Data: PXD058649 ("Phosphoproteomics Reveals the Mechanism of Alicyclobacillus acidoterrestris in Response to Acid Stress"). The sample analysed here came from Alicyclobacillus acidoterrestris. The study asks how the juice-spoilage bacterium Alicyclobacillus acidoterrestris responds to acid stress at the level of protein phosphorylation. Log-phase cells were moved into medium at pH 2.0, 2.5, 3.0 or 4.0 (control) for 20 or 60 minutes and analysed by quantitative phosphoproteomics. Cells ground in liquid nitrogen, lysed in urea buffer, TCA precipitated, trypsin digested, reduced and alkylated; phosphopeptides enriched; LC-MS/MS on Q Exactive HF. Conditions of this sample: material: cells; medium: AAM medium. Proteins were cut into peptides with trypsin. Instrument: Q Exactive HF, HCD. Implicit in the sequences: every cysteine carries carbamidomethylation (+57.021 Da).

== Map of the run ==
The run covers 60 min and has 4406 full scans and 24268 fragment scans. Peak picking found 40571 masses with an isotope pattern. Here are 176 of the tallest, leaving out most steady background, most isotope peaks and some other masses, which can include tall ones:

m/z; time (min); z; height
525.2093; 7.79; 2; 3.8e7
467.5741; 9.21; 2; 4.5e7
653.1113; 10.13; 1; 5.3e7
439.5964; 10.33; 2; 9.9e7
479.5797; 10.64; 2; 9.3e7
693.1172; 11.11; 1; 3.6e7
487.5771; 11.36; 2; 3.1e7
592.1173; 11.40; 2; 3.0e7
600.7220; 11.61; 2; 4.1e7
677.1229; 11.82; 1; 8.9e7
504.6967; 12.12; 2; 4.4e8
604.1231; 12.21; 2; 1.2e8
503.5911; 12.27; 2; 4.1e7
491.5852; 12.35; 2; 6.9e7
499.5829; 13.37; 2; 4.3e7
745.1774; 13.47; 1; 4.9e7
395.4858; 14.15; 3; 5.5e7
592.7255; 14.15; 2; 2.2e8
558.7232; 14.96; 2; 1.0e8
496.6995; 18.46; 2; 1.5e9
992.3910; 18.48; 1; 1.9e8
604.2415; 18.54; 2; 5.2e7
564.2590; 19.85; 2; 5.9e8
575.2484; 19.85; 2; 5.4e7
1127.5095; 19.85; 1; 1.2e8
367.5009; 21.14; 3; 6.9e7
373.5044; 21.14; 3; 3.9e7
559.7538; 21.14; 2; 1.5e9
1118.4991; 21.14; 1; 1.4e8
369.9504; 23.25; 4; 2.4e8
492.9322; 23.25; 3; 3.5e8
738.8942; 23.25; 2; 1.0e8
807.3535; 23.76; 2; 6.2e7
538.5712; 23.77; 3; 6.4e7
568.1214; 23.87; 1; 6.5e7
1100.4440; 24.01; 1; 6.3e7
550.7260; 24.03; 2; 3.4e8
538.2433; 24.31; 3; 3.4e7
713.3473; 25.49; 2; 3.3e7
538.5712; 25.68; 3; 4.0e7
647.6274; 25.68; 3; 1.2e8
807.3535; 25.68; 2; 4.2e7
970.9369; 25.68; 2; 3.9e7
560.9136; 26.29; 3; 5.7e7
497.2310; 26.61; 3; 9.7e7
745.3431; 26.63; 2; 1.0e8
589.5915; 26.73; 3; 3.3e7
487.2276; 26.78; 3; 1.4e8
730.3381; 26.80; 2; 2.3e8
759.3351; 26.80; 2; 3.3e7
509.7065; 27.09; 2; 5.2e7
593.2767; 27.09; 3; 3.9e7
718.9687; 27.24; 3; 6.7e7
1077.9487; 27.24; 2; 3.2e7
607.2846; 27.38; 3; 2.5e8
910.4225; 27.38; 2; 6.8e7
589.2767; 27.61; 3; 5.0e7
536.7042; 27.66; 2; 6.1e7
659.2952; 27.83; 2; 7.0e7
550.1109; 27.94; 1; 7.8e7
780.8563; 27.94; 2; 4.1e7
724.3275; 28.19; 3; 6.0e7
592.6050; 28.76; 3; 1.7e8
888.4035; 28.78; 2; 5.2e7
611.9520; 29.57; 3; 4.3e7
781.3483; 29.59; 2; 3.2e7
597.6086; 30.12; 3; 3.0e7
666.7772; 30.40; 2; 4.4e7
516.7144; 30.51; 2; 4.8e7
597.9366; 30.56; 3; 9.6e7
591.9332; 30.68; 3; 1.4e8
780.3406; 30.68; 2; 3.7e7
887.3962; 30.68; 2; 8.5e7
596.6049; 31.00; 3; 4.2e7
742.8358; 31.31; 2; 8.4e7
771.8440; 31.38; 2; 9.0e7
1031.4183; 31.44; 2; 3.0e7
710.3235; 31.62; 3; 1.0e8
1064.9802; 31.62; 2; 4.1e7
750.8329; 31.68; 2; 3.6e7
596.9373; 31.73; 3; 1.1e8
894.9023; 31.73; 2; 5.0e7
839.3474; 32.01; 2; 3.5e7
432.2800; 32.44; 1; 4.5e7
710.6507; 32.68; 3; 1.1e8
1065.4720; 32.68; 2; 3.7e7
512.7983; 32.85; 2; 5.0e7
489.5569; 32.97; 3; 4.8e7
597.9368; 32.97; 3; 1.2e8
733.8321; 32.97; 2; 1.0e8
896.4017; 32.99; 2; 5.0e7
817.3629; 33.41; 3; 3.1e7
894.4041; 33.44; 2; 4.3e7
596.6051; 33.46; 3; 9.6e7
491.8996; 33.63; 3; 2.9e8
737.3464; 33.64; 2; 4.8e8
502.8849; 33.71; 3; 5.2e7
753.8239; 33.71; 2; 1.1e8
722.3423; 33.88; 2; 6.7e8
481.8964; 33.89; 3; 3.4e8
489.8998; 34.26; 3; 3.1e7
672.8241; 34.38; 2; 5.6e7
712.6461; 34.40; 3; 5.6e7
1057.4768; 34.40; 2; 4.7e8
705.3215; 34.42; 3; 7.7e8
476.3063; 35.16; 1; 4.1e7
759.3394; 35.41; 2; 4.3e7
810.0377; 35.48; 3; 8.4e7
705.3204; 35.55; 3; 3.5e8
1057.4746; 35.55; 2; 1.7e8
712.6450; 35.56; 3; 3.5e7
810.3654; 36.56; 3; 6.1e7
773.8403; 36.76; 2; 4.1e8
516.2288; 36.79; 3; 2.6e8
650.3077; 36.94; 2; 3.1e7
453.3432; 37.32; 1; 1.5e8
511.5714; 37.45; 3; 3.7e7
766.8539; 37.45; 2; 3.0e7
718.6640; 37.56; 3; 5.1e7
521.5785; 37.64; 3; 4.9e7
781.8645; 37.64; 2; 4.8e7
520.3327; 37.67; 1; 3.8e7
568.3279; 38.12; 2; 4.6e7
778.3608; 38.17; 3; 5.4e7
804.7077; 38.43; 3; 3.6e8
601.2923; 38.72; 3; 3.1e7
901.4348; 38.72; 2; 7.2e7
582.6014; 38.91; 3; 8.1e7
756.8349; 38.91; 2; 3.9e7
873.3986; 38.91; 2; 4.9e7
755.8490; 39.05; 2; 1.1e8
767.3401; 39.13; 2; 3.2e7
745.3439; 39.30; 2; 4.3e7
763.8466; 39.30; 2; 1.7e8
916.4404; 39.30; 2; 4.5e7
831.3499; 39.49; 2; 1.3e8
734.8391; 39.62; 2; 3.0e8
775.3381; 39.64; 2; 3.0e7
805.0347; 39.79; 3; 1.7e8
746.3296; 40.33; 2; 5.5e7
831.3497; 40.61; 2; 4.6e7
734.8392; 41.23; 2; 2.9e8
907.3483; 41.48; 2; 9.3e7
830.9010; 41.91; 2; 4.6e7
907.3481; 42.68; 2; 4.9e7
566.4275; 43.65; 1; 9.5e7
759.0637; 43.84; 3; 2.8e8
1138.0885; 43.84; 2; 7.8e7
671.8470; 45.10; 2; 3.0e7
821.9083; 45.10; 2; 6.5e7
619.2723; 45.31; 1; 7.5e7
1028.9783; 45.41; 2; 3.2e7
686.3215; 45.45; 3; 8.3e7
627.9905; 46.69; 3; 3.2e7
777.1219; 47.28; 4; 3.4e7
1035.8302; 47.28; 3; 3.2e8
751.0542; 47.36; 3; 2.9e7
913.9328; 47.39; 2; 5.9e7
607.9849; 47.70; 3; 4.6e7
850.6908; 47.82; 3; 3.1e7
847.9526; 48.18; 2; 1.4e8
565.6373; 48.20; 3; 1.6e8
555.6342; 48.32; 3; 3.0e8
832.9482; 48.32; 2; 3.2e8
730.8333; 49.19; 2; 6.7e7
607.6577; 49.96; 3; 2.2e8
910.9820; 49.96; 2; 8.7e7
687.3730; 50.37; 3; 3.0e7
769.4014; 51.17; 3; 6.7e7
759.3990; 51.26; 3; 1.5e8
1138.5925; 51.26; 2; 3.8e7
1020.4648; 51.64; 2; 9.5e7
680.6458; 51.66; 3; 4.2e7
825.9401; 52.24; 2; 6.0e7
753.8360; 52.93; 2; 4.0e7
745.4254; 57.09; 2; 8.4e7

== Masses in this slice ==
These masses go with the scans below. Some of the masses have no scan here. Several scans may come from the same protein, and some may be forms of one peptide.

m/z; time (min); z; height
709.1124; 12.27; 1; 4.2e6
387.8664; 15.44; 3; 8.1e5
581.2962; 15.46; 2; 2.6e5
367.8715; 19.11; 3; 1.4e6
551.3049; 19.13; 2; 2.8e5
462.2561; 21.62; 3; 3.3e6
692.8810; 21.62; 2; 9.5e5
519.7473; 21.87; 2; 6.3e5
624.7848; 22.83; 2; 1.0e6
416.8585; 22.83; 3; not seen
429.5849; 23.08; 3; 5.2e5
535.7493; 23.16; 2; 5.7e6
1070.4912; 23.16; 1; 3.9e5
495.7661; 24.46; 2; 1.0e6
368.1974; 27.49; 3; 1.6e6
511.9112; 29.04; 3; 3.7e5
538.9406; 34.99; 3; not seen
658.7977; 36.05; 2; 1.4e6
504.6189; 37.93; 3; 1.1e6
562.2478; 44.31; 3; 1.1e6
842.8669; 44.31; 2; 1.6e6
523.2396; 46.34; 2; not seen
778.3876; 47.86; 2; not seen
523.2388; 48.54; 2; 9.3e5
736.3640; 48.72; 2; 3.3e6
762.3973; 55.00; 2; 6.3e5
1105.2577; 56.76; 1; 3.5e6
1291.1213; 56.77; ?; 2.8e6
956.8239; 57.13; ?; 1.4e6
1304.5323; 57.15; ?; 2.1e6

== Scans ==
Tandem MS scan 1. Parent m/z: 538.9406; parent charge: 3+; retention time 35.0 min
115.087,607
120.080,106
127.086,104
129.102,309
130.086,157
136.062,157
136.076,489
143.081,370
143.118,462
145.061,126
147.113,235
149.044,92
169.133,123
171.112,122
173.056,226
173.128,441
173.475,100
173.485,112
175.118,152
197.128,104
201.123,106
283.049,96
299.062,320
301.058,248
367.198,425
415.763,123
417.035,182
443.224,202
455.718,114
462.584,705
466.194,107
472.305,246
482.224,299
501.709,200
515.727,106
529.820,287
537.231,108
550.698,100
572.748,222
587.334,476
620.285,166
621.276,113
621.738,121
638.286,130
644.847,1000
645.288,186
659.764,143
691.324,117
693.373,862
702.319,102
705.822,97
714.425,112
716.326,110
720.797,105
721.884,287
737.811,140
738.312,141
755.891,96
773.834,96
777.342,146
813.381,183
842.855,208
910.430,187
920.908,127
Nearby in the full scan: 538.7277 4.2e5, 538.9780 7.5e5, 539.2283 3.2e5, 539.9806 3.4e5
Assignments: 175.118 = y1 +R | 415.763 = y7^2 | 472.305 = y8^2 +I | 529.820 = y9^2 +D | 587.334 = y10^2 +D | 644.847 = y11^2 +D | 693.373 = y12^2 +P | 462.584 = y12^3 | 721.884 = y13^2 +G | 173.056 = b2 +DG | 714.425 = y6-NH3 | 145.061 = a2
Candidate sequences:
* DGGPDDDIVISSRIR (0.99)

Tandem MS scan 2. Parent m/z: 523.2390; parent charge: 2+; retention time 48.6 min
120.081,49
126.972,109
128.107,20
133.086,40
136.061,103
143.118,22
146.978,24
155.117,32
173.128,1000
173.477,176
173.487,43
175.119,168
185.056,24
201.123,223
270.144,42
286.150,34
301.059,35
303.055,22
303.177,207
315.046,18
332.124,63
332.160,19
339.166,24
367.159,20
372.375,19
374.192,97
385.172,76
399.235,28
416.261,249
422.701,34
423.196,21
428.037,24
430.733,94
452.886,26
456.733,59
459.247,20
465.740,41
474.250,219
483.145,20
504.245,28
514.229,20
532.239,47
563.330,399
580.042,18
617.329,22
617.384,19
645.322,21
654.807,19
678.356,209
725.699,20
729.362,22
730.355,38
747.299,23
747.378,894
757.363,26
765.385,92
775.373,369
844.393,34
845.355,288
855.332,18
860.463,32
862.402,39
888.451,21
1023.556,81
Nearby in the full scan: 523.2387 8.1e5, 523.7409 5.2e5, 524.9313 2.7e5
Assignments: 175.119 = y1 +R | 303.177 = y2 +Q | 416.261 = y3 +L | 563.330 = y4 +F | 678.356 = y5 +D | 845.355 = y6 +S(ph) | 201.123 = b2 +SL | 483.145 = b4 +S(ph)D | 286.150 = y2-NH3 | 399.235 = y3-NH3 | 747.378 = y6-H3PO4 | 374.192 = y6-H3PO4^2 | 860.463 = y7-H3PO4 | 430.733 = y7-H3PO4^2 | 270.144 = b3-H3PO4 | 385.172 = b4-H3PO4 | 532.239 = b5-H3PO4 | 645.322 = b6-H3PO4 | 173.128 = a2 | 474.250 = precursor-H3PO4^2 | 514.229 = precursor-H2O^2 | 504.245 = int(DFLQ) | 120.081 = immonium F
Candidate sequences:
* SLS(ph)DFLQR (0.99)

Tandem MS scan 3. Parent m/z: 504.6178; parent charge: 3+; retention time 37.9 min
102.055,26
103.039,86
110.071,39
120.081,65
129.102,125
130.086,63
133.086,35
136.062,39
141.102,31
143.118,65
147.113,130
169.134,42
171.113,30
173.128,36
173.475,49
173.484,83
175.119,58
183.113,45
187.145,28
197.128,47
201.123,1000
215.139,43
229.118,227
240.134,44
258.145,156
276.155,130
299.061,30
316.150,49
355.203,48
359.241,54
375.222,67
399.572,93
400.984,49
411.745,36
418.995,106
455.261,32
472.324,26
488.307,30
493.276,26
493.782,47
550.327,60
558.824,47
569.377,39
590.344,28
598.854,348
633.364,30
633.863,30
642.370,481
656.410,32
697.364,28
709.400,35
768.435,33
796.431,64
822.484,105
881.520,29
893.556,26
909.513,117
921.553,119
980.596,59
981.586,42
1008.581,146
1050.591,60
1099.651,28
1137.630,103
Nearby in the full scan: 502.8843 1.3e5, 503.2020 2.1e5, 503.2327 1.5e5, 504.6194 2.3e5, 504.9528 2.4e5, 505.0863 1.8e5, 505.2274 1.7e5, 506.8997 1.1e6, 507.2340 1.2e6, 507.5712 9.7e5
Assignments: 147.113 = y1 +K | 276.155 = y2 +E | 375.222 = y3 +V | 488.307 = y4 +L | 493.782 = y8^2 | 1099.651 = y9 +L | 550.327 = y9^2 | 598.854 = y10^2 +P | 399.572 = y10^3 | 642.370 = y11^2 +S | 229.118 = b2 +DL | 316.150 = b3 +S | 1137.630 = b10 | 129.102 = y1-H2O | 130.086 = y1-NH3 | 258.145 = y2-H2O | 590.344 = y10-NH3^2 | 633.364 = y11-H2O^2 | 201.123 = a2 | 709.400 = int(PLDRQV) | 102.055 = immonium E | 633.863 = y11-H2O^2 isotope
Candidate sequences:
* DLSPLDRQVLVEK (0.99)

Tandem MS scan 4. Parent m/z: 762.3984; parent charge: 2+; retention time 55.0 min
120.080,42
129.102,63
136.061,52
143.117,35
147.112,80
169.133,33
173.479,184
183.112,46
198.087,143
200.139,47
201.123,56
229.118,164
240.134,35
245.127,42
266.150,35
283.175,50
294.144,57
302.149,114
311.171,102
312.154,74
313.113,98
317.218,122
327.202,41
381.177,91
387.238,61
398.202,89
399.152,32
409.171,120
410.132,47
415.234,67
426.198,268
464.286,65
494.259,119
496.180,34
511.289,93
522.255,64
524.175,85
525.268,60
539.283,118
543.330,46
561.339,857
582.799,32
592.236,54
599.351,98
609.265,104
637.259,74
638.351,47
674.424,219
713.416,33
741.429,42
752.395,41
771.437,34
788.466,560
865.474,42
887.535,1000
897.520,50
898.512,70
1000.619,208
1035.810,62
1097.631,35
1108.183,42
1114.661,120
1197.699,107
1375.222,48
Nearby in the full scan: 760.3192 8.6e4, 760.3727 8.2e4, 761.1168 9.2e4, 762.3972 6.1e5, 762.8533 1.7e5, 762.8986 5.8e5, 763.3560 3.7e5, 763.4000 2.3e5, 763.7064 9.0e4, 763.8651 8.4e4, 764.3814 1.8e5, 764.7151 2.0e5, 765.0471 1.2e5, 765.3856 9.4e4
Assignments: 147.112 = y1 +K | 317.218 = y3 +GI | 464.286 = y4 +F | 561.339 = y5 +P | 674.424 = y6 +L | 788.466 = y7 +N | 887.535 = y8 +V | 1000.619 = y9 +I | 1114.661 = y10 +N | 229.118 = b2 +LD | 410.132 = b3 +T(ph) | 524.175 = b4 +N | 637.259 = b5 +I | 129.102 = y1-H2O | 771.437 = y7-NH3 | 1097.631 = y10-NH3 | 1197.699 = y11-H3PO4 | 599.351 = y11-H3PO4^2 | 312.154 = b3-H3PO4 | 426.198 = b4-H3PO4 | 539.283 = b5-H3PO4 | 638.351 = b6-H3PO4 | 752.395 = b7-H3PO4 | 865.474 = b8-H3PO4 | 201.123 = a2 | 496.180 = a4 | 609.265 = a5 | 245.127 = int(PF) | 302.149 = int(PFG) | 327.202 = int(NIV) | 415.234 = int(LPFG) | 120.080 = immonium F
Candidate sequences:
* LDT(ph)NIVNLPFGIK (0.99)

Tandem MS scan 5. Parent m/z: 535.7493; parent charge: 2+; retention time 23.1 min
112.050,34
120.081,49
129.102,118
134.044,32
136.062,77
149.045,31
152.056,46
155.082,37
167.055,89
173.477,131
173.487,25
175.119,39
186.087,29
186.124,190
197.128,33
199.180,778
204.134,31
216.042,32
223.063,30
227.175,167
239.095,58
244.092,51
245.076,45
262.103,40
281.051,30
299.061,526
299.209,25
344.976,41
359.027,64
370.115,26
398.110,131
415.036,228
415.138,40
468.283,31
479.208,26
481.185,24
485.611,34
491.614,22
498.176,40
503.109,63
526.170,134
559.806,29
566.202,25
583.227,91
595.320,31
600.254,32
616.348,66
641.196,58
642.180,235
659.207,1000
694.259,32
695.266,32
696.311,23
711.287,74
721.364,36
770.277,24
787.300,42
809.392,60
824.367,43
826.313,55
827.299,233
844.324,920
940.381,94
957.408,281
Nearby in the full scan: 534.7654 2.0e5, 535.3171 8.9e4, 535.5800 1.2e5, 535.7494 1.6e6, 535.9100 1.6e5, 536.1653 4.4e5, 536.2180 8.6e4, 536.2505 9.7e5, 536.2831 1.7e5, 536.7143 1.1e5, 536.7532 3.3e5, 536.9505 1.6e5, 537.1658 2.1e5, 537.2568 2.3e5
Assignments: 134.044 = y1 +D | 262.103 = y2 +Q | 659.207 = y5 +PGY(ph) | 787.300 = y6 +K | 844.324 = y7 +G | 957.408 = y8 +L | 479.208 = y8^2 | 227.175 = b2 +LL | 809.392 = b7 | 244.092 = y2-H2O | 245.076 = y2-NH3 | 641.196 = y5-H2O | 642.180 = y5-NH3 | 770.277 = y6-NH3 | 826.313 = y7-H2O | 827.299 = y7-NH3 | 940.381 = y8-NH3 | 199.180 = a2 | 155.082 = int(PG) | 186.124 = int(GK) | 299.209 = int(LGK) | 398.110 = int(PGY(ph)) | 526.170 = int(PGY(ph)Q) | 216.042 = immonium Y(ph)
Candidate sequences:
* LLGKPGY(ph)QD (0.99)

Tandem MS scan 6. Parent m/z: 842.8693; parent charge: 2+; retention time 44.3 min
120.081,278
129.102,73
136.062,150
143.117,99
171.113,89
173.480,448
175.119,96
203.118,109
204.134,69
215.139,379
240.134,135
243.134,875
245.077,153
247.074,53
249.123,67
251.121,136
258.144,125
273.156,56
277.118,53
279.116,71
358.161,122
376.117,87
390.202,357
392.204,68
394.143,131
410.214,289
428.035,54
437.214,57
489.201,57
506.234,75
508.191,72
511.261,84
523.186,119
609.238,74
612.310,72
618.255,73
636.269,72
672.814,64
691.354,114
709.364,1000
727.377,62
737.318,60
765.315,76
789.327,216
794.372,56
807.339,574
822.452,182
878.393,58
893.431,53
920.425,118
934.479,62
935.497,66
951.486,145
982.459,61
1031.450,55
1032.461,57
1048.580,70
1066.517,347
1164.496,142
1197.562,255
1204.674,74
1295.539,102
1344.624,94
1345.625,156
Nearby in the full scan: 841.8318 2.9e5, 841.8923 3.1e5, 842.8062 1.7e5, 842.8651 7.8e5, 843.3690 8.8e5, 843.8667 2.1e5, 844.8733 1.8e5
Assignments: 204.134 = y2 +GK | 508.191 = y4 +HS(ph) | 609.238 = y5 +T | 807.339 = y7 +PT | 920.425 = y8 +L | 1164.496 = y10 +DE | 1295.539 = y11 +M | 243.134 = b2 +LE | 390.202 = b3 +F | 636.269 = b5 +MD | 765.315 = b6 +E | 878.393 = b7 +L | 129.102 = y1-H2O | 273.156 = y3-H3PO4 | 410.214 = y4-H3PO4 | 511.261 = y5-H3PO4 | 612.310 = y6-H3PO4 | 709.364 = y7-H3PO4 | 789.327 = y7-H2O | 822.452 = y8-H3PO4 | 951.486 = y9-H3PO4 | 1031.450 = y9-H2O | 1066.517 = y10-H3PO4 | 1197.562 = y11-H3PO4 | 1344.624 = y12-H3PO4 | 672.814 = y12-H3PO4^2 | 618.255 = b5-H2O | 215.139 = a2 | 737.318 = a6 | 245.077 = int(DE) | 247.074 = int(MD) | 249.123 = int(EF-CO) | 251.121 = int(FM-CO) | 277.118 = int(EF) | 279.116 = int(FM) | 358.161 = int(DEL) | 376.117 = int(MDE) | 394.143 = int(FMD) | 437.214 = int(PTTH) | 489.201 = int(MDEL) | 523.186 = int(EFMD) | 120.081 = immonium F | 1032.461 = y9-H2O isotope
Candidate sequences:
* LEFMDELPTTHS(ph)GK (0.99)

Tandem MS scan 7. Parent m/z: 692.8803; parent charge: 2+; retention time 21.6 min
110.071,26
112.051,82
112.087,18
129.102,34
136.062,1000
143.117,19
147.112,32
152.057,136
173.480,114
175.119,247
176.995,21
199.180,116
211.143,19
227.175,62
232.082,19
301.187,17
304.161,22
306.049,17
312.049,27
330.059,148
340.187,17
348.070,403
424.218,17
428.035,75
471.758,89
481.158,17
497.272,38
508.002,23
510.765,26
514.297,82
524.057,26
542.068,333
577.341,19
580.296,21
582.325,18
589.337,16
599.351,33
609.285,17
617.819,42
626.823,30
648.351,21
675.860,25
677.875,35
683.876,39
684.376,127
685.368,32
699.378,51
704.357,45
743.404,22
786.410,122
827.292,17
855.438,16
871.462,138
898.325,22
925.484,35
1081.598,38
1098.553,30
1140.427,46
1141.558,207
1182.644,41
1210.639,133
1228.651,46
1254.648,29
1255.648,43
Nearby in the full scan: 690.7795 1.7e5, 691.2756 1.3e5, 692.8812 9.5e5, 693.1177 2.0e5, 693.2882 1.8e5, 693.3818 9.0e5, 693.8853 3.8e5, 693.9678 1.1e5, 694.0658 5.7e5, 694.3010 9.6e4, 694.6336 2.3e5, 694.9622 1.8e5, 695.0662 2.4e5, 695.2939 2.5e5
Assignments: 175.119 = y1 +R | 304.161 = y2 +E | 514.297 = y4 +PL | 699.378 = y6 +GQ | 786.410 = y7 +S | 471.758 = y8^2 +R | 227.175 = b2 +IL | 599.351 = b5 +SER | 743.404 = b7 +SG | 871.462 = b8 +Q | 1081.598 = b10 +PL | 1210.639 = b11 +E | 497.272 = y4-NH3 | 925.484 = y8-NH3 | 1141.558 = y10-NH3 | 1254.648 = y11-NH3 | 582.325 = b5-NH3 | 199.180 = a2 | 1182.644 = a11 | 683.876 = precursor-H2O^2 | 340.187 = int(PLE) | 112.087 = immonium R-NH3 | 1255.648 = y11-NH3 isotope
Candidate sequences:
* ILSERSGQPLER (0.99)

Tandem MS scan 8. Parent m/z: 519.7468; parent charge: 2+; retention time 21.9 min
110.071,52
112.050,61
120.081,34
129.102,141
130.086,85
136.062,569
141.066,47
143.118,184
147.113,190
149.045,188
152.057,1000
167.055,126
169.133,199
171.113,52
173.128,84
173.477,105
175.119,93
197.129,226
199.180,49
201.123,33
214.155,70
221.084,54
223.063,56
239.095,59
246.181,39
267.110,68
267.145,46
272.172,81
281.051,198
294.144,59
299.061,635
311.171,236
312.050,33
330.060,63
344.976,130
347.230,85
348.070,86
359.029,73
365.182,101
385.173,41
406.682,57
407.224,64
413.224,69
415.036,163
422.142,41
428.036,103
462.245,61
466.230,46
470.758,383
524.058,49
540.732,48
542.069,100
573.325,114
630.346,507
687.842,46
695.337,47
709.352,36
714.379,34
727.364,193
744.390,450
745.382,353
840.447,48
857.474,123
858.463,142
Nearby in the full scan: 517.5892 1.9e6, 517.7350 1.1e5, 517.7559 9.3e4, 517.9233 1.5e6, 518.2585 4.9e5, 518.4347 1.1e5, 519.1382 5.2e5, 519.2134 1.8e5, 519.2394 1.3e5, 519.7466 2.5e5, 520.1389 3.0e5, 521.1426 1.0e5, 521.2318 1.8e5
Assignments: 147.113 = y1 +K | 246.181 = y2 +V | 347.230 = y3 +T | 573.325 = y5 +PE | 630.346 = y6 +G | 744.390 = y7 +N | 857.474 = y8 +L | 129.102 = y1-H2O | 130.086 = y1-NH3 | 727.364 = y7-NH3 | 840.447 = y8-NH3 | 197.129 = b2-H3PO4 | 311.171 = b3-H3PO4 | 695.337 = b7-H3PO4 | 267.110 = a2 | 470.758 = precursor-H3PO4^2 | 385.173 = int(GPET)
Candidate sequences:
* T(ph)LNGPETVK (0.99)

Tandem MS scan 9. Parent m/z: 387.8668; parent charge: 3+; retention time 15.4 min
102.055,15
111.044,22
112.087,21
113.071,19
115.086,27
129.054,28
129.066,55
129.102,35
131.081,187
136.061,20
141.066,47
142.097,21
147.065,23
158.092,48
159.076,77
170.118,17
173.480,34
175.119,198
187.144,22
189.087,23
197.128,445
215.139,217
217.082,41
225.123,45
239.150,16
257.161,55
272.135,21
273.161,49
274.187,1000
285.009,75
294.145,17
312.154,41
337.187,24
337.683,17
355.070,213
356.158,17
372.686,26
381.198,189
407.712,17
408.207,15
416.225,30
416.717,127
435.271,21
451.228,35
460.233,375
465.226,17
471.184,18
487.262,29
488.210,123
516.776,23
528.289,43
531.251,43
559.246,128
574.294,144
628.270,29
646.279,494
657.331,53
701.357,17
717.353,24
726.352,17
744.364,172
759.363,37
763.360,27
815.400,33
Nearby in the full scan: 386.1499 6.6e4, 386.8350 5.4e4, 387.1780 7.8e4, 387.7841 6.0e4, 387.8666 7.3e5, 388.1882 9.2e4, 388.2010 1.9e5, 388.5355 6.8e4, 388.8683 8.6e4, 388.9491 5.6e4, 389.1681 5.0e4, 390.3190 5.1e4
Assignments: 175.119 = y1 +R | 274.187 = y2 +V | 273.161 = y4^2 +RD | 337.683 = y5^2 +E | 381.198 = y6^2 +S | 416.717 = y7^2 +A | 460.233 = y8^2 +S | 516.776 = y9^2 +L | 158.092 = y1-NH3 | 257.161 = y2-NH3 | 528.289 = y4-NH3 | 657.331 = y5-NH3 | 744.364 = y6-NH3 | 372.686 = y6-NH3^2 | 815.400 = y7-NH3 | 407.712 = y7-H2O^2 | 408.207 = y7-NH3^2 | 451.228 = y8-H2O^2 | 225.123 = b2-H2O | 312.154 = b3-H2O | 102.055 = a1 | 215.139 = a2 | 131.081 = int(SA-CO) | 141.066 = int(SA-H2O) | 159.076 = int(SA) | 189.087 = int(SE-CO) | 217.082 = int(SE) | 272.135 = int(RD) | 488.210 = int(SERD) | 112.087 = immonium R-NH3
Candidate sequences:
* ELSASERDVR (0.99)

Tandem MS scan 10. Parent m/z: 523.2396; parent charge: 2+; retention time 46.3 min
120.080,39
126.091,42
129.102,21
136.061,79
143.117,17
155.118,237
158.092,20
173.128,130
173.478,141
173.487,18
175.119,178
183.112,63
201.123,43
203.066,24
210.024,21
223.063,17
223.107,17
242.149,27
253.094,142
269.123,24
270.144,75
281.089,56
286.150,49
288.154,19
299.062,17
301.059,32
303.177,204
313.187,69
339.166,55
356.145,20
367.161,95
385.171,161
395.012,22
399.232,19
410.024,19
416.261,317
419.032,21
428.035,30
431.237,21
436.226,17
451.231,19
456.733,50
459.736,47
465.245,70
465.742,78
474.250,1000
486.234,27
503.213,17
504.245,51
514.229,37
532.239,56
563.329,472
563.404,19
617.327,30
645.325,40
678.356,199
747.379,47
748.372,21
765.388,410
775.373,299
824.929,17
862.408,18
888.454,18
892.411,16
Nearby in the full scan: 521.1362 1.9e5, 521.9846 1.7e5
The same precursor as scan 2, but 2 min earlier. A modification may sit on another residue here, which would move the fragments between the two sites. Recurring here: scan 2's y1, y2, y3, y4 and y5.
Assignments: 175.119 = y1 +R | 303.177 = y2 +Q | 416.261 = y3 +L | 563.329 = y4 +F | 678.356 = y5 +D | 765.388 = y6 +S | 281.089 = b2 +S(ph)L | 158.092 = y1-NH3 | 286.150 = y2-NH3 | 399.232 = y3-NH3 | 747.379 = y6-H2O | 183.112 = b2-H3PO4 | 270.144 = b3-H3PO4 | 385.171 = b4-H3PO4 | 532.239 = b5-H3PO4 | 645.325 = b6-H3PO4 | 253.094 = a2 | 474.250 = precursor-H3PO4^2 | 514.229 = precursor-H2O^2 | 173.128 = int(LS-CO) | 201.123 = int(LS) | 203.066 = int(SD) | 242.149 = int(LQ) | 504.245 = int(DFLQ) | 120.080 = immonium F
Candidate sequences:
* S(ph)LSDFLQR (0.99)

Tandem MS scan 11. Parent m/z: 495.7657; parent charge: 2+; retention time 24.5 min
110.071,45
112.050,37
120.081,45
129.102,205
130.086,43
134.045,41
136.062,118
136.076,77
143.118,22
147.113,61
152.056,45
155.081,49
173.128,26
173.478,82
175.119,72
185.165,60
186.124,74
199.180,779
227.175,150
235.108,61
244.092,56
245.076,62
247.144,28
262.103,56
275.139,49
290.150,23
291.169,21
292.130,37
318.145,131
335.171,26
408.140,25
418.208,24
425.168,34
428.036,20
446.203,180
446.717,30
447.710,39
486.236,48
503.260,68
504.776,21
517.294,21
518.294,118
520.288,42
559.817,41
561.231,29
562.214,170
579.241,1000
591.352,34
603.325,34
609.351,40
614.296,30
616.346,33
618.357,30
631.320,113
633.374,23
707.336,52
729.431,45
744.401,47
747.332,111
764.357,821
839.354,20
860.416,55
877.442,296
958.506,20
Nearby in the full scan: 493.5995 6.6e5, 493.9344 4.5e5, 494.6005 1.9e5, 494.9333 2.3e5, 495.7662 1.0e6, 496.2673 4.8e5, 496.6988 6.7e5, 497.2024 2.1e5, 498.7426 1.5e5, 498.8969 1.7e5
Relative to scan 5, this peptide measures about 79.97 Da lighter. Shared peaks include that scan's b2, y1 and y2. Moved by the same mass: scan 5's b7 to 729.431, y5 to 579.241, y6 to 707.336, y7 to 764.357, y8 to 877.442.
Assignments: 134.045 = y1 +D | 262.103 = y2 +Q | 425.168 = y3 +Y | 579.241 = y5 +PG | 707.336 = y6 +K | 764.357 = y7 +G | 877.442 = y8 +L | 227.175 = b2 +LL | 729.431 = b7 | 244.092 = y2-H2O | 245.076 = y2-NH3 | 408.140 = y3-NH3 | 561.231 = y5-H2O | 562.214 = y5-NH3 | 747.332 = y7-NH3 | 860.416 = y8-NH3 | 199.180 = a2 | 155.081 = int(PG) | 186.124 = int(GK) | 292.130 = int(YQ) | 318.145 = int(PGY) | 446.203 = int(PGYQ) | 136.076 = immonium Y
Candidate sequences:
* LLGKPGYQD (0.99)

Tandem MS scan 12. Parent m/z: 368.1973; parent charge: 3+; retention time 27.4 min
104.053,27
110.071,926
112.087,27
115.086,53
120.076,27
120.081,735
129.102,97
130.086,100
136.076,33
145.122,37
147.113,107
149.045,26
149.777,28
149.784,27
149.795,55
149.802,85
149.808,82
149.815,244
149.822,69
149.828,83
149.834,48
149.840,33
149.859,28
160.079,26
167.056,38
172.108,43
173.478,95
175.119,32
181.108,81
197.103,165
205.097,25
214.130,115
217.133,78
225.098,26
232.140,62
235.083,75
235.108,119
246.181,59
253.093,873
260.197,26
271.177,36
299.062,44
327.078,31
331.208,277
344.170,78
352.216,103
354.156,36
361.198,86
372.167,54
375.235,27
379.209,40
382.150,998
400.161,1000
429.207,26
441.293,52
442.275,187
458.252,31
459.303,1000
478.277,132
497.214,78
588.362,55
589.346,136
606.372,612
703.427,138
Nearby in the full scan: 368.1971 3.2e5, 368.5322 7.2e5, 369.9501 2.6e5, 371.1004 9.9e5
Assignments: 147.113 = y1 +K | 246.181 = y2 +V | 459.303 = y4 +GR | 606.372 = y5 +F | 703.427 = y6 +P | 352.216 = y6^2 | 253.093 = b2 +HD | 400.161 = b3 +F | 497.214 = b4 +P | 429.207 = b7^2 +FGR | 129.102 = y1-H2O | 130.086 = y1-NH3 | 441.293 = y4-H2O | 442.275 = y4-NH3 | 589.346 = y5-NH3 | 235.083 = b2-H2O | 382.150 = b3-H2O | 225.098 = a2 | 372.167 = a3 | 205.097 = int(FG) | 214.130 = int(GR) | 361.198 = int(FGR) | 458.252 = int(PFGR) | 110.071 = immonium H | 112.087 = immonium R-NH3 | 120.081 = immonium F
Candidate sequences:
* HDFPFGRVK (0.99)

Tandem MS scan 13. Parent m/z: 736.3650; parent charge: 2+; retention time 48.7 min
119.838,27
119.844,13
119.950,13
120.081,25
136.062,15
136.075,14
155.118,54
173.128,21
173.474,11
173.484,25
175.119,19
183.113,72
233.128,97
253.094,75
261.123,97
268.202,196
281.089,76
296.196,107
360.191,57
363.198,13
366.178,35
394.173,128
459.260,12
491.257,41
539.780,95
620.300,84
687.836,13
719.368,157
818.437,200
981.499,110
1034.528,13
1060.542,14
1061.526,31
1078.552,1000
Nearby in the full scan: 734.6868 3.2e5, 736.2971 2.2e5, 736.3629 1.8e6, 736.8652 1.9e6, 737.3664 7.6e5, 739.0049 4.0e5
Assignments: 175.119 = y1 +R | 363.198 = y3 +TS | 491.257 = y4 +Q | 620.300 = y5 +E | 719.368 = y6 +V | 360.191 = y6^2 | 818.437 = y7 +V | 981.499 = y8 +Y | 1078.552 = y9 +P | 539.780 = y9^2 | 281.089 = b2 +S(ph)L | 394.173 = b3 +I | 1060.542 = y9-H2O | 1061.526 = y9-NH3 | 183.113 = b2-H3PO4 | 296.196 = b3-H3PO4 | 253.094 = a2 | 366.178 = a3 | 233.128 = int(PY-CO) | 261.123 = int(PY) | 459.260 = int(PYVV) | 136.075 = immonium Y
Candidate sequences:
* S(ph)LIPYVVEQTSR (0.99)

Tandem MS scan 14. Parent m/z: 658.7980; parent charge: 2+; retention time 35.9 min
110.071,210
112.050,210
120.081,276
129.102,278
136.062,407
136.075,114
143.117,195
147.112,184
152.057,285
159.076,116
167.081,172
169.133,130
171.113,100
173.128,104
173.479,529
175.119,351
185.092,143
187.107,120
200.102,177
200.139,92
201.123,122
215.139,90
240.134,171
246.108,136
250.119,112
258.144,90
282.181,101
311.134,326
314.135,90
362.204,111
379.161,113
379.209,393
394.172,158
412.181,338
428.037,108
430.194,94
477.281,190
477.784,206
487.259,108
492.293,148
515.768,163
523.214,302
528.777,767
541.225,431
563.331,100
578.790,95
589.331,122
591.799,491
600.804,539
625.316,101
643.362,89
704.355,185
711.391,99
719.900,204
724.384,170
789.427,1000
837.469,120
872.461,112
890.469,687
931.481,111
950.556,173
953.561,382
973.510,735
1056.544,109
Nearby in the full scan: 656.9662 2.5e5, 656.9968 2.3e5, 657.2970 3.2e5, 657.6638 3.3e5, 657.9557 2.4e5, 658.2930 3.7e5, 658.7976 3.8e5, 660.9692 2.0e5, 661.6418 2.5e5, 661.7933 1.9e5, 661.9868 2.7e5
Assignments: 175.119 = y1 +R | 379.209 = y3 +GF | 492.293 = y4 +I | 563.331 = y5 +A | 789.427 = y7 +EP | 890.469 = y8 +T | 246.108 = b3 +SGT | 643.362 = y6-NH3 | 872.461 = y8-H2O | 973.510 = y9-H3PO4 | 487.259 = y9-H3PO4^2 | 430.194 = b5-H3PO4 | 282.181 = int(PAI) | 120.081 = immonium F
Candidate sequences:
* SGTT(ph)TEPAIGFR (0.90)
* SGTTT(ph)EPAIGFR (0.05)
The peaks do not settle the modification site.

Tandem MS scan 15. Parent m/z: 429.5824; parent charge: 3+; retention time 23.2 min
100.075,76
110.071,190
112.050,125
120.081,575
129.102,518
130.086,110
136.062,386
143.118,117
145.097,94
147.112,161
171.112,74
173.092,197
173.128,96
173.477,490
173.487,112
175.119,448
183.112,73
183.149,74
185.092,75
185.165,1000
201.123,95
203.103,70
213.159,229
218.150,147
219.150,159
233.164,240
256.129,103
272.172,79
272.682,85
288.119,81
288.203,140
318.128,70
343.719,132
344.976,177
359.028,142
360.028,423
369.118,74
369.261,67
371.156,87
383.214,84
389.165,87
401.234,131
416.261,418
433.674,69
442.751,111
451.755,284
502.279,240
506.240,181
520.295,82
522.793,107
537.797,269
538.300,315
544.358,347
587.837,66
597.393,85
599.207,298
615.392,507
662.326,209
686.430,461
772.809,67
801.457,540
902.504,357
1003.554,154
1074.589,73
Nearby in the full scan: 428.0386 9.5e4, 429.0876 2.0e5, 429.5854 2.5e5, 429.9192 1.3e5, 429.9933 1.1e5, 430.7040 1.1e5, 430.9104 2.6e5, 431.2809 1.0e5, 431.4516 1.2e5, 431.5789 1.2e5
Assignments: 175.119 = y1 +R | 288.203 = y2 +L | 416.261 = y4 +GA | 544.358 = y5 +K | 272.682 = y5^2 | 615.392 = y6 +A | 686.430 = y7 +A | 343.719 = y7^2 | 801.457 = y8 +D | 401.234 = y8^2 | 902.504 = y9 +T | 451.755 = y9^2 | 1003.554 = y10 +T | 502.279 = y10^2 | 1074.589 = y11 +A | 537.797 = y11^2 | 213.159 = b2 +IV | 442.751 = y9-H2O^2 | 185.165 = a2 | 143.118 = int(VA-CO) | 145.097 = int(AT-CO) | 171.112 = int(VA) | 173.092 = int(AT) | 185.092 = int(TT-H2O) | 203.103 = int(TT) | 288.119 = int(TDA) | 318.128 = int(TTD) | 389.165 = int(ATTD) | 538.300 = y11^2 isotope
Candidate sequences:
* IVATTDAAKGALR (0.90)

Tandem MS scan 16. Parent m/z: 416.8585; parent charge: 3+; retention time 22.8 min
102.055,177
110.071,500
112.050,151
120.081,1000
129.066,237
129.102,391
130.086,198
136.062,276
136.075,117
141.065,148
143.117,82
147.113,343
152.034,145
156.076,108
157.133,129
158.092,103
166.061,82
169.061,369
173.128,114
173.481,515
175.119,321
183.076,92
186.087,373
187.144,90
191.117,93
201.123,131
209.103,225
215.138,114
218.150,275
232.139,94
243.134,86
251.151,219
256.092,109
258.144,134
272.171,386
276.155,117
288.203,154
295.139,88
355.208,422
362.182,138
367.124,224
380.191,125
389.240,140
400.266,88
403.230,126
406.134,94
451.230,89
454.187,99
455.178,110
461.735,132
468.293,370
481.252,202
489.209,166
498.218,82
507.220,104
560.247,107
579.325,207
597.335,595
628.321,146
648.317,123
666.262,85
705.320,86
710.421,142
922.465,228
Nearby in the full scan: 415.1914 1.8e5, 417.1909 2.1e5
Assignments: 147.113 = y1 +K | 218.150 = y2 +A | 355.208 = y3 +H | 468.293 = y4 +I | 597.335 = y5 +E | 710.421 = y6 +I | 186.087 = b2 +GQ | 129.102 = y1-H2O | 130.086 = y1-NH3 | 201.123 = y2-NH3 | 579.325 = y5-H2O | 169.061 = b2-NH3 | 158.092 = a2 | 362.182 = int(EIH-H2O) | 380.191 = int(EIH) | 451.230 = int(EIHA) | 102.055 = immonium E | 110.071 = immonium H
Candidate sequences:
* GQAS(ph)DIEIHAK (0.99)

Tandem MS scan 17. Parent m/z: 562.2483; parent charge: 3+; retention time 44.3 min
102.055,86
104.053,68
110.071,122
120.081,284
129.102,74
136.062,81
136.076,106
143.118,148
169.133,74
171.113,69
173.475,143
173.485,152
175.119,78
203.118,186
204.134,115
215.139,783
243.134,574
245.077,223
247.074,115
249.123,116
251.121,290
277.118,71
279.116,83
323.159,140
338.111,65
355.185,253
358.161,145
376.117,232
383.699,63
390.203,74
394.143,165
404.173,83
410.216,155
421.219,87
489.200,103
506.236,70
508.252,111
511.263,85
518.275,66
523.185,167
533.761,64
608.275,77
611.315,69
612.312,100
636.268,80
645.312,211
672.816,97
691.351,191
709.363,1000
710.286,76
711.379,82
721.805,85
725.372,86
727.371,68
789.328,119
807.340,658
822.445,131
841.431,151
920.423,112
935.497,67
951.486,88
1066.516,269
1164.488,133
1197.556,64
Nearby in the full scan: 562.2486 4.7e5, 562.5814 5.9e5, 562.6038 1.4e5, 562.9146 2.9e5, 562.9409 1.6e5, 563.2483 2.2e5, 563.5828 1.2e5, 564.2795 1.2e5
Same neutral mass as scan 6, in a different charge state and at about the same time. Recurring here: scan 6's b2, b3, b5, y2, y7, y8 and y10.
Assignments: 204.134 = y2 +GK | 710.286 = y6 | 807.340 = y7 +P | 404.173 = y7^2 | 920.423 = y8 +L | 1164.488 = y10 +DE | 721.805 = y12^2 +FM | 243.134 = b2 +LE | 390.203 = b3 +F | 636.268 = b5 +MD | 129.102 = y1-H2O | 410.216 = y4-H3PO4 | 511.263 = y5-H3PO4 | 612.312 = y6-H3PO4 | 709.363 = y7-H3PO4 | 789.328 = y7-H2O | 355.185 = y7-H3PO4^2 | 822.445 = y8-H3PO4 | 951.486 = y9-H3PO4 | 1066.516 = y10-H3PO4 | 533.761 = y10-H3PO4^2 | 1197.556 = y11-H3PO4 | 672.816 = y12-H3PO4^2 | 215.139 = a2 | 608.275 = a5 | 245.077 = int(DE) | 247.074 = int(MD) | 249.123 = int(EF-CO) | 251.121 = int(FM-CO) | 277.118 = int(EF) | 279.116 = int(FM) | 358.161 = int(DEL) | 376.117 = int(MDE) | 394.143 = int(FMD) | 489.200 = int(MDEL) | 523.185 = int(EFMD) | 102.055 = immonium E | 104.053 = immonium M | 110.071 = immonium H | 120.081 = immonium F
Candidate sequences:
* LEFMDELPTTHS(ph)GK (0.95)

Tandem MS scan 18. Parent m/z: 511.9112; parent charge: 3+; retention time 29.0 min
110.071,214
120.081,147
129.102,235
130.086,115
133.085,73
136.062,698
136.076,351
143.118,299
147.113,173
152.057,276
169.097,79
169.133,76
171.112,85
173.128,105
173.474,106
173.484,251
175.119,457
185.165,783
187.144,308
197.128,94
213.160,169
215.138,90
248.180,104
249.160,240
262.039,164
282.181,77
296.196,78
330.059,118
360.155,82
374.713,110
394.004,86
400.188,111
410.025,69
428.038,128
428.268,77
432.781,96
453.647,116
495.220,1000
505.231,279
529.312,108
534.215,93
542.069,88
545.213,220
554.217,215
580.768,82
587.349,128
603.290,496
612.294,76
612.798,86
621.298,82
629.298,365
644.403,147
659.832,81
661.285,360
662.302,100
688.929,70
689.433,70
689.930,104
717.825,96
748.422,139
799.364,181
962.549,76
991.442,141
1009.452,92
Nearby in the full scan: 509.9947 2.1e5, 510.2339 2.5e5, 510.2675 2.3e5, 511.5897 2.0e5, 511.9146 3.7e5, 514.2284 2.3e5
Assignments: 175.119 = y1 +R | 534.215 = y4 +DED | 662.302 = y5 +K | 799.364 = y6 +H | 400.188 = y6^2 | 580.768 = y9^2 +DFV | 629.298 = y10^2 +P | 249.160 = a2 | 110.071 = immonium H | 120.081 = immonium F | 136.076 = immonium Y
Candidate sequences:
* LYPDFVHKDEDR (0.65)

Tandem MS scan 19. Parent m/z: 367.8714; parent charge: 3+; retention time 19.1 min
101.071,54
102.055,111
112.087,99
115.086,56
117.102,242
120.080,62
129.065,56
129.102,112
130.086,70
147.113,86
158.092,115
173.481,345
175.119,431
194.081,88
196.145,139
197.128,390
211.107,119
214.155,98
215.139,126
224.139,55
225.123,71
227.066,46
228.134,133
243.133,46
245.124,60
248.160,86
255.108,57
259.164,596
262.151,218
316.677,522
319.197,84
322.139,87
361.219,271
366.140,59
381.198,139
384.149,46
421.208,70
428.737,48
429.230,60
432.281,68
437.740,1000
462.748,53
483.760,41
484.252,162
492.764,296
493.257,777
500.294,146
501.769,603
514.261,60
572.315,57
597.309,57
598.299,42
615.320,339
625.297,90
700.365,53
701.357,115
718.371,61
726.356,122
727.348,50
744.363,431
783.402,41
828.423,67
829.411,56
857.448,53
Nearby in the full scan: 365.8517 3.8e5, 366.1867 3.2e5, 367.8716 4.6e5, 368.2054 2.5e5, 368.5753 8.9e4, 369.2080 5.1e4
Assignments: 175.119 = y1 +R | 262.151 = y2 +S | 361.219 = y3 +V | 259.164 = y4^2 +R | 316.677 = y5^2 +D | 381.198 = y6^2 +E | 437.740 = y7^2 +L | 501.769 = y8^2 +Q | 228.134 = b2 +VQ | 158.092 = y1-NH3 | 245.124 = y2-NH3 | 500.294 = y4-NH3 | 615.320 = y5-NH3 | 744.363 = y6-NH3 | 857.448 = y7-NH3 | 428.737 = y7-H2O^2 | 429.230 = y7-NH3^2 | 492.764 = y8-H2O^2 | 493.257 = y8-NH3^2 | 211.107 = b2-NH3 | 215.139 = int(LE-CO) | 225.123 = int(LE-H2O) | 243.133 = int(LE) | 514.261 = int(LEDR) | 101.071 = immonium Q | 102.055 = immonium E | 112.087 = immonium R-NH3
Candidate sequences:
* VQLEDRVSR (0.99)

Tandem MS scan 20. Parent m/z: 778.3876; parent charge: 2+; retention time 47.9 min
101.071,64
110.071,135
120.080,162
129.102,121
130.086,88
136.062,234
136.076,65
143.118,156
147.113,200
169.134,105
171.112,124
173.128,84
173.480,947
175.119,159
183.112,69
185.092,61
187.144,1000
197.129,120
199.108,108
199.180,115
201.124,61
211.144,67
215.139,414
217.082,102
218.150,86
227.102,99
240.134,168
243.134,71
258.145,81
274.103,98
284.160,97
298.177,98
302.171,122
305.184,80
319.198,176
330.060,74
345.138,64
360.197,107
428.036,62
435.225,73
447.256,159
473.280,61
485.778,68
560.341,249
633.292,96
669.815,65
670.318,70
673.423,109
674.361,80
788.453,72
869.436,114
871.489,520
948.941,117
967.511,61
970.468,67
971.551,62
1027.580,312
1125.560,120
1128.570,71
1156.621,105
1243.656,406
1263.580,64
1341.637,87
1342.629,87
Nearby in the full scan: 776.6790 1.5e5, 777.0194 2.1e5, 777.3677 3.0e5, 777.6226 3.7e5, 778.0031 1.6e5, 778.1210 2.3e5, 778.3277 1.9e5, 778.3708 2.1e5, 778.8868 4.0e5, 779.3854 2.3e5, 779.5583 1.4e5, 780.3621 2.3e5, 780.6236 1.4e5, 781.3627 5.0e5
Assignments: 147.113 = y1 +K | 218.150 = y2 +A | 319.198 = y3 +T | 447.256 = y4 +Q | 560.341 = y5 +L | 673.423 = y6 +I | 788.453 = y7 +D | 1125.560 = y10 +GVT(ph) | 1341.637 = y12 +SE | 215.139 = b2 +TL | 302.171 = b3 +S | 129.102 = y1-H2O | 130.086 = y1-NH3 | 201.124 = y2-NH3 | 871.489 = y8-H3PO4 | 485.778 = y9-H3PO4^2 | 1027.580 = y10-H3PO4 | 1156.621 = y11-H3PO4 | 1243.656 = y12-H3PO4 | 197.129 = b2-H2O | 284.160 = b3-H2O | 187.144 = a2 | 217.082 = int(SE) | 274.103 = int(SEG) | 101.071 = immonium Q | 1342.629 = y12 isotope
Candidate sequences:
* TLSEGVT(ph)DILQTAK (0.99)

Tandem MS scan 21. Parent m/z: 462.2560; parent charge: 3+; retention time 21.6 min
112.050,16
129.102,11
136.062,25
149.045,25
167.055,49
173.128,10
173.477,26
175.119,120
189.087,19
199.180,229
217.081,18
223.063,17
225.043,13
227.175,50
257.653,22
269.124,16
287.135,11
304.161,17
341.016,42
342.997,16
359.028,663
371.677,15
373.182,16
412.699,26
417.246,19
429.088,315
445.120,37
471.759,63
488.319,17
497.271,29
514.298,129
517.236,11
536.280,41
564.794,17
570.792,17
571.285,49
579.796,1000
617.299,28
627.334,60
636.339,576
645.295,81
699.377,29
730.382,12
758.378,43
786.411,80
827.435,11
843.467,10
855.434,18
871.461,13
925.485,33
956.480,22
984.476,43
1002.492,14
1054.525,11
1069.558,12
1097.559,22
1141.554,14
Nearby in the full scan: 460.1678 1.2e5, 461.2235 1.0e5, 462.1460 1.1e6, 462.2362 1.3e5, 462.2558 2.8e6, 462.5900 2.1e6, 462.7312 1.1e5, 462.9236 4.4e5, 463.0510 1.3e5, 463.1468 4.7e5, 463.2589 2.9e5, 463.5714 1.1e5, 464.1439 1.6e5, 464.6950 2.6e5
The same neutral mass as scan 7, at another charge and at about the same time. Shared peaks include that scan's b2, b8, y1, y2, y4, y6, y7 and y8^2.
Assignments: 175.119 = y1 +R | 304.161 = y2 +E | 417.246 = y3 +L | 514.298 = y4 +P | 257.653 = y4^2 | 699.377 = y6 +GQ | 786.411 = y7 +S | 471.759 = y8^2 +R | 536.280 = y9^2 +E | 579.796 = y10^2 +S | 636.339 = y11^2 +L | 227.175 = b2 +IL | 871.461 = b8 | 287.135 = y2-NH3 | 497.271 = y4-NH3 | 925.485 = y8-NH3 | 1054.525 = y9-NH3 | 1141.554 = y10-NH3 | 570.792 = y10-H2O^2 | 571.285 = y10-NH3^2 | 627.334 = y11-H2O^2 | 199.180 = a2 | 843.467 = a8 | 189.087 = int(SE-CO) | 217.081 = int(SE) | 373.182 = int(SER)
Candidate sequences:
* ILSERSGQPLER (0.99)

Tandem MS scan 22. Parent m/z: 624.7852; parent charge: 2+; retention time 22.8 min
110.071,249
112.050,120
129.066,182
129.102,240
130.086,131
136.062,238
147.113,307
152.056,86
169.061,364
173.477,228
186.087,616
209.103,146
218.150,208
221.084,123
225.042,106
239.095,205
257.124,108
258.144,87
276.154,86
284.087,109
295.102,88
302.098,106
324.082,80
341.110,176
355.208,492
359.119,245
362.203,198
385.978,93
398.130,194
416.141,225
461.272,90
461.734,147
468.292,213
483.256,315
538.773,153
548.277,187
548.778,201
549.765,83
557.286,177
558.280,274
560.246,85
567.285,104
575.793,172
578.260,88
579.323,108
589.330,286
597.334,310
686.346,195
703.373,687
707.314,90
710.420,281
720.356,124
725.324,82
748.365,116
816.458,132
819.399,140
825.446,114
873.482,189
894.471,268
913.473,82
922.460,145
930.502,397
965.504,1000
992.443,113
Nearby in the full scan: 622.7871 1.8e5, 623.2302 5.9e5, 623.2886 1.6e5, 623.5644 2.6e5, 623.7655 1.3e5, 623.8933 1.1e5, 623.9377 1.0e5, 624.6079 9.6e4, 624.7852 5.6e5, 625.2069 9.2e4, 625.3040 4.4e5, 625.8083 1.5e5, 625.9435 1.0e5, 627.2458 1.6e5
Same neutral mass as scan 16, in a different charge state and at about the same time. Shared peaks include scan 16's b2, y1, y2, y3, y4, y5 and y6.
Assignments: 147.113 = y1 +K | 218.150 = y2 +A | 355.208 = y3 +H | 468.292 = y4 +I | 597.334 = y5 +E | 710.420 = y6 +I | 825.446 = y7 +D | 992.443 = y8 +S(ph) | 186.087 = b2 +GQ | 257.124 = b3 +A | 129.102 = y1-H2O | 130.086 = y1-NH3 | 579.323 = y5-H2O | 894.471 = y8-H3PO4 | 965.504 = y9-H3PO4 | 483.256 = y9-H3PO4^2 | 169.061 = b2-NH3 | 575.793 = precursor-H3PO4^2 | 209.103 = int(HA) | 110.071 = immonium H
Candidate sequences:
* GQAS(ph)DIEIHAK (0.99)

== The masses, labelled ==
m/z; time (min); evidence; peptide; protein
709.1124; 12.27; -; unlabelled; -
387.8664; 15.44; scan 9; ELSASERDVR; mcsB
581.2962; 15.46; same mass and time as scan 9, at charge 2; ELSASERDVR; mcsB
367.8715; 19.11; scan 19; VQLEDRVSR; mcsB
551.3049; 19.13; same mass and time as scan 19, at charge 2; VQLEDRVSR; mcsB
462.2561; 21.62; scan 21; ILSERSGQPLER; clpP
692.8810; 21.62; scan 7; ILSERSGQPLER; clpP
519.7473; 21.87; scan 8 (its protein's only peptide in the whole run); T(ph)LNGPETVK; tyrS (rests on one peptide)
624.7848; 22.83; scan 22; GQAS(ph)DIEIHAK; clpP
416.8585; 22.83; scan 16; GQAS(ph)DIEIHAK; clpP
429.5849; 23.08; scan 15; IVATTDAAKGALR; pgi
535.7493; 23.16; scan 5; LLGKPGY(ph)QD; pgi
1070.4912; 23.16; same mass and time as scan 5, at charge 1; LLGKPGY(ph)QD; pgi
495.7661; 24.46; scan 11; LLGKPGYQD; pgi
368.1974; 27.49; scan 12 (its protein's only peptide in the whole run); HDFPFGRVK; UPF0173 metal-dependent hydrolase K1I37_18220 (T0C392) (rests on one peptide)
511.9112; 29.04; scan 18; LYPDFVHKDEDR (uncertain); Acyl--CoA ligase (T0DT59), if the peptide is right
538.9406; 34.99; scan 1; DGGPDDDIVISSRIR; mcsB
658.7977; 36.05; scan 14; SGTT(ph)TEPAIGFR (site uncertain); pgi
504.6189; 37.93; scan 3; DLSPLDRQVLVEK; mcsB
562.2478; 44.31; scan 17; LEFMDELPTTHS(ph)GK; Acyl--CoA ligase (T0DT59)
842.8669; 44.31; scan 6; LEFMDELPTTHS(ph)GK; Acyl--CoA ligase (T0DT59)
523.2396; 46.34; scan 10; S(ph)LSDFLQR; mcsB
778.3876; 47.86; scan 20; TLSEGVT(ph)DILQTAK; pgi
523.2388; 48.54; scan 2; SLS(ph)DFLQR; mcsB
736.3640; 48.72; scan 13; S(ph)LIPYVVEQTSR; clpP
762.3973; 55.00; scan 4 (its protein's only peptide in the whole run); LDT(ph)NIVNLPFGIK; histidine kinase (T0BH98) (rests on one peptide)
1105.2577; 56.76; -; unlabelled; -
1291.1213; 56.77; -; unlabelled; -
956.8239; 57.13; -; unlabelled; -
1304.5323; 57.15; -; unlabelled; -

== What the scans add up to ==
- Scans 1, 2, 3, 9, 10 and 19: 5 peptides of Protein-arginine kinase (mcsB, T0D2S9). These scans cover residues 2-9, 17-31, 79-91, 265-273 and 332-341 of its 359 residues.
- Scans 5, 11, 14, 15 and 20: 4 peptides of Glucose-6-phosphate isomerase (pgi, T0CJK8). These scans cover residues 52-65, 143-154, 173-185 and 429-437 of its 437 residues.
- Scans 7, 13, 16, 21 and 22: 3 peptides of ATP-dependent Clp protease proteolytic subunit (clpP, T0BU74). These scans cover residues 2-13, 131-141 and 153-164 of its 192 residues.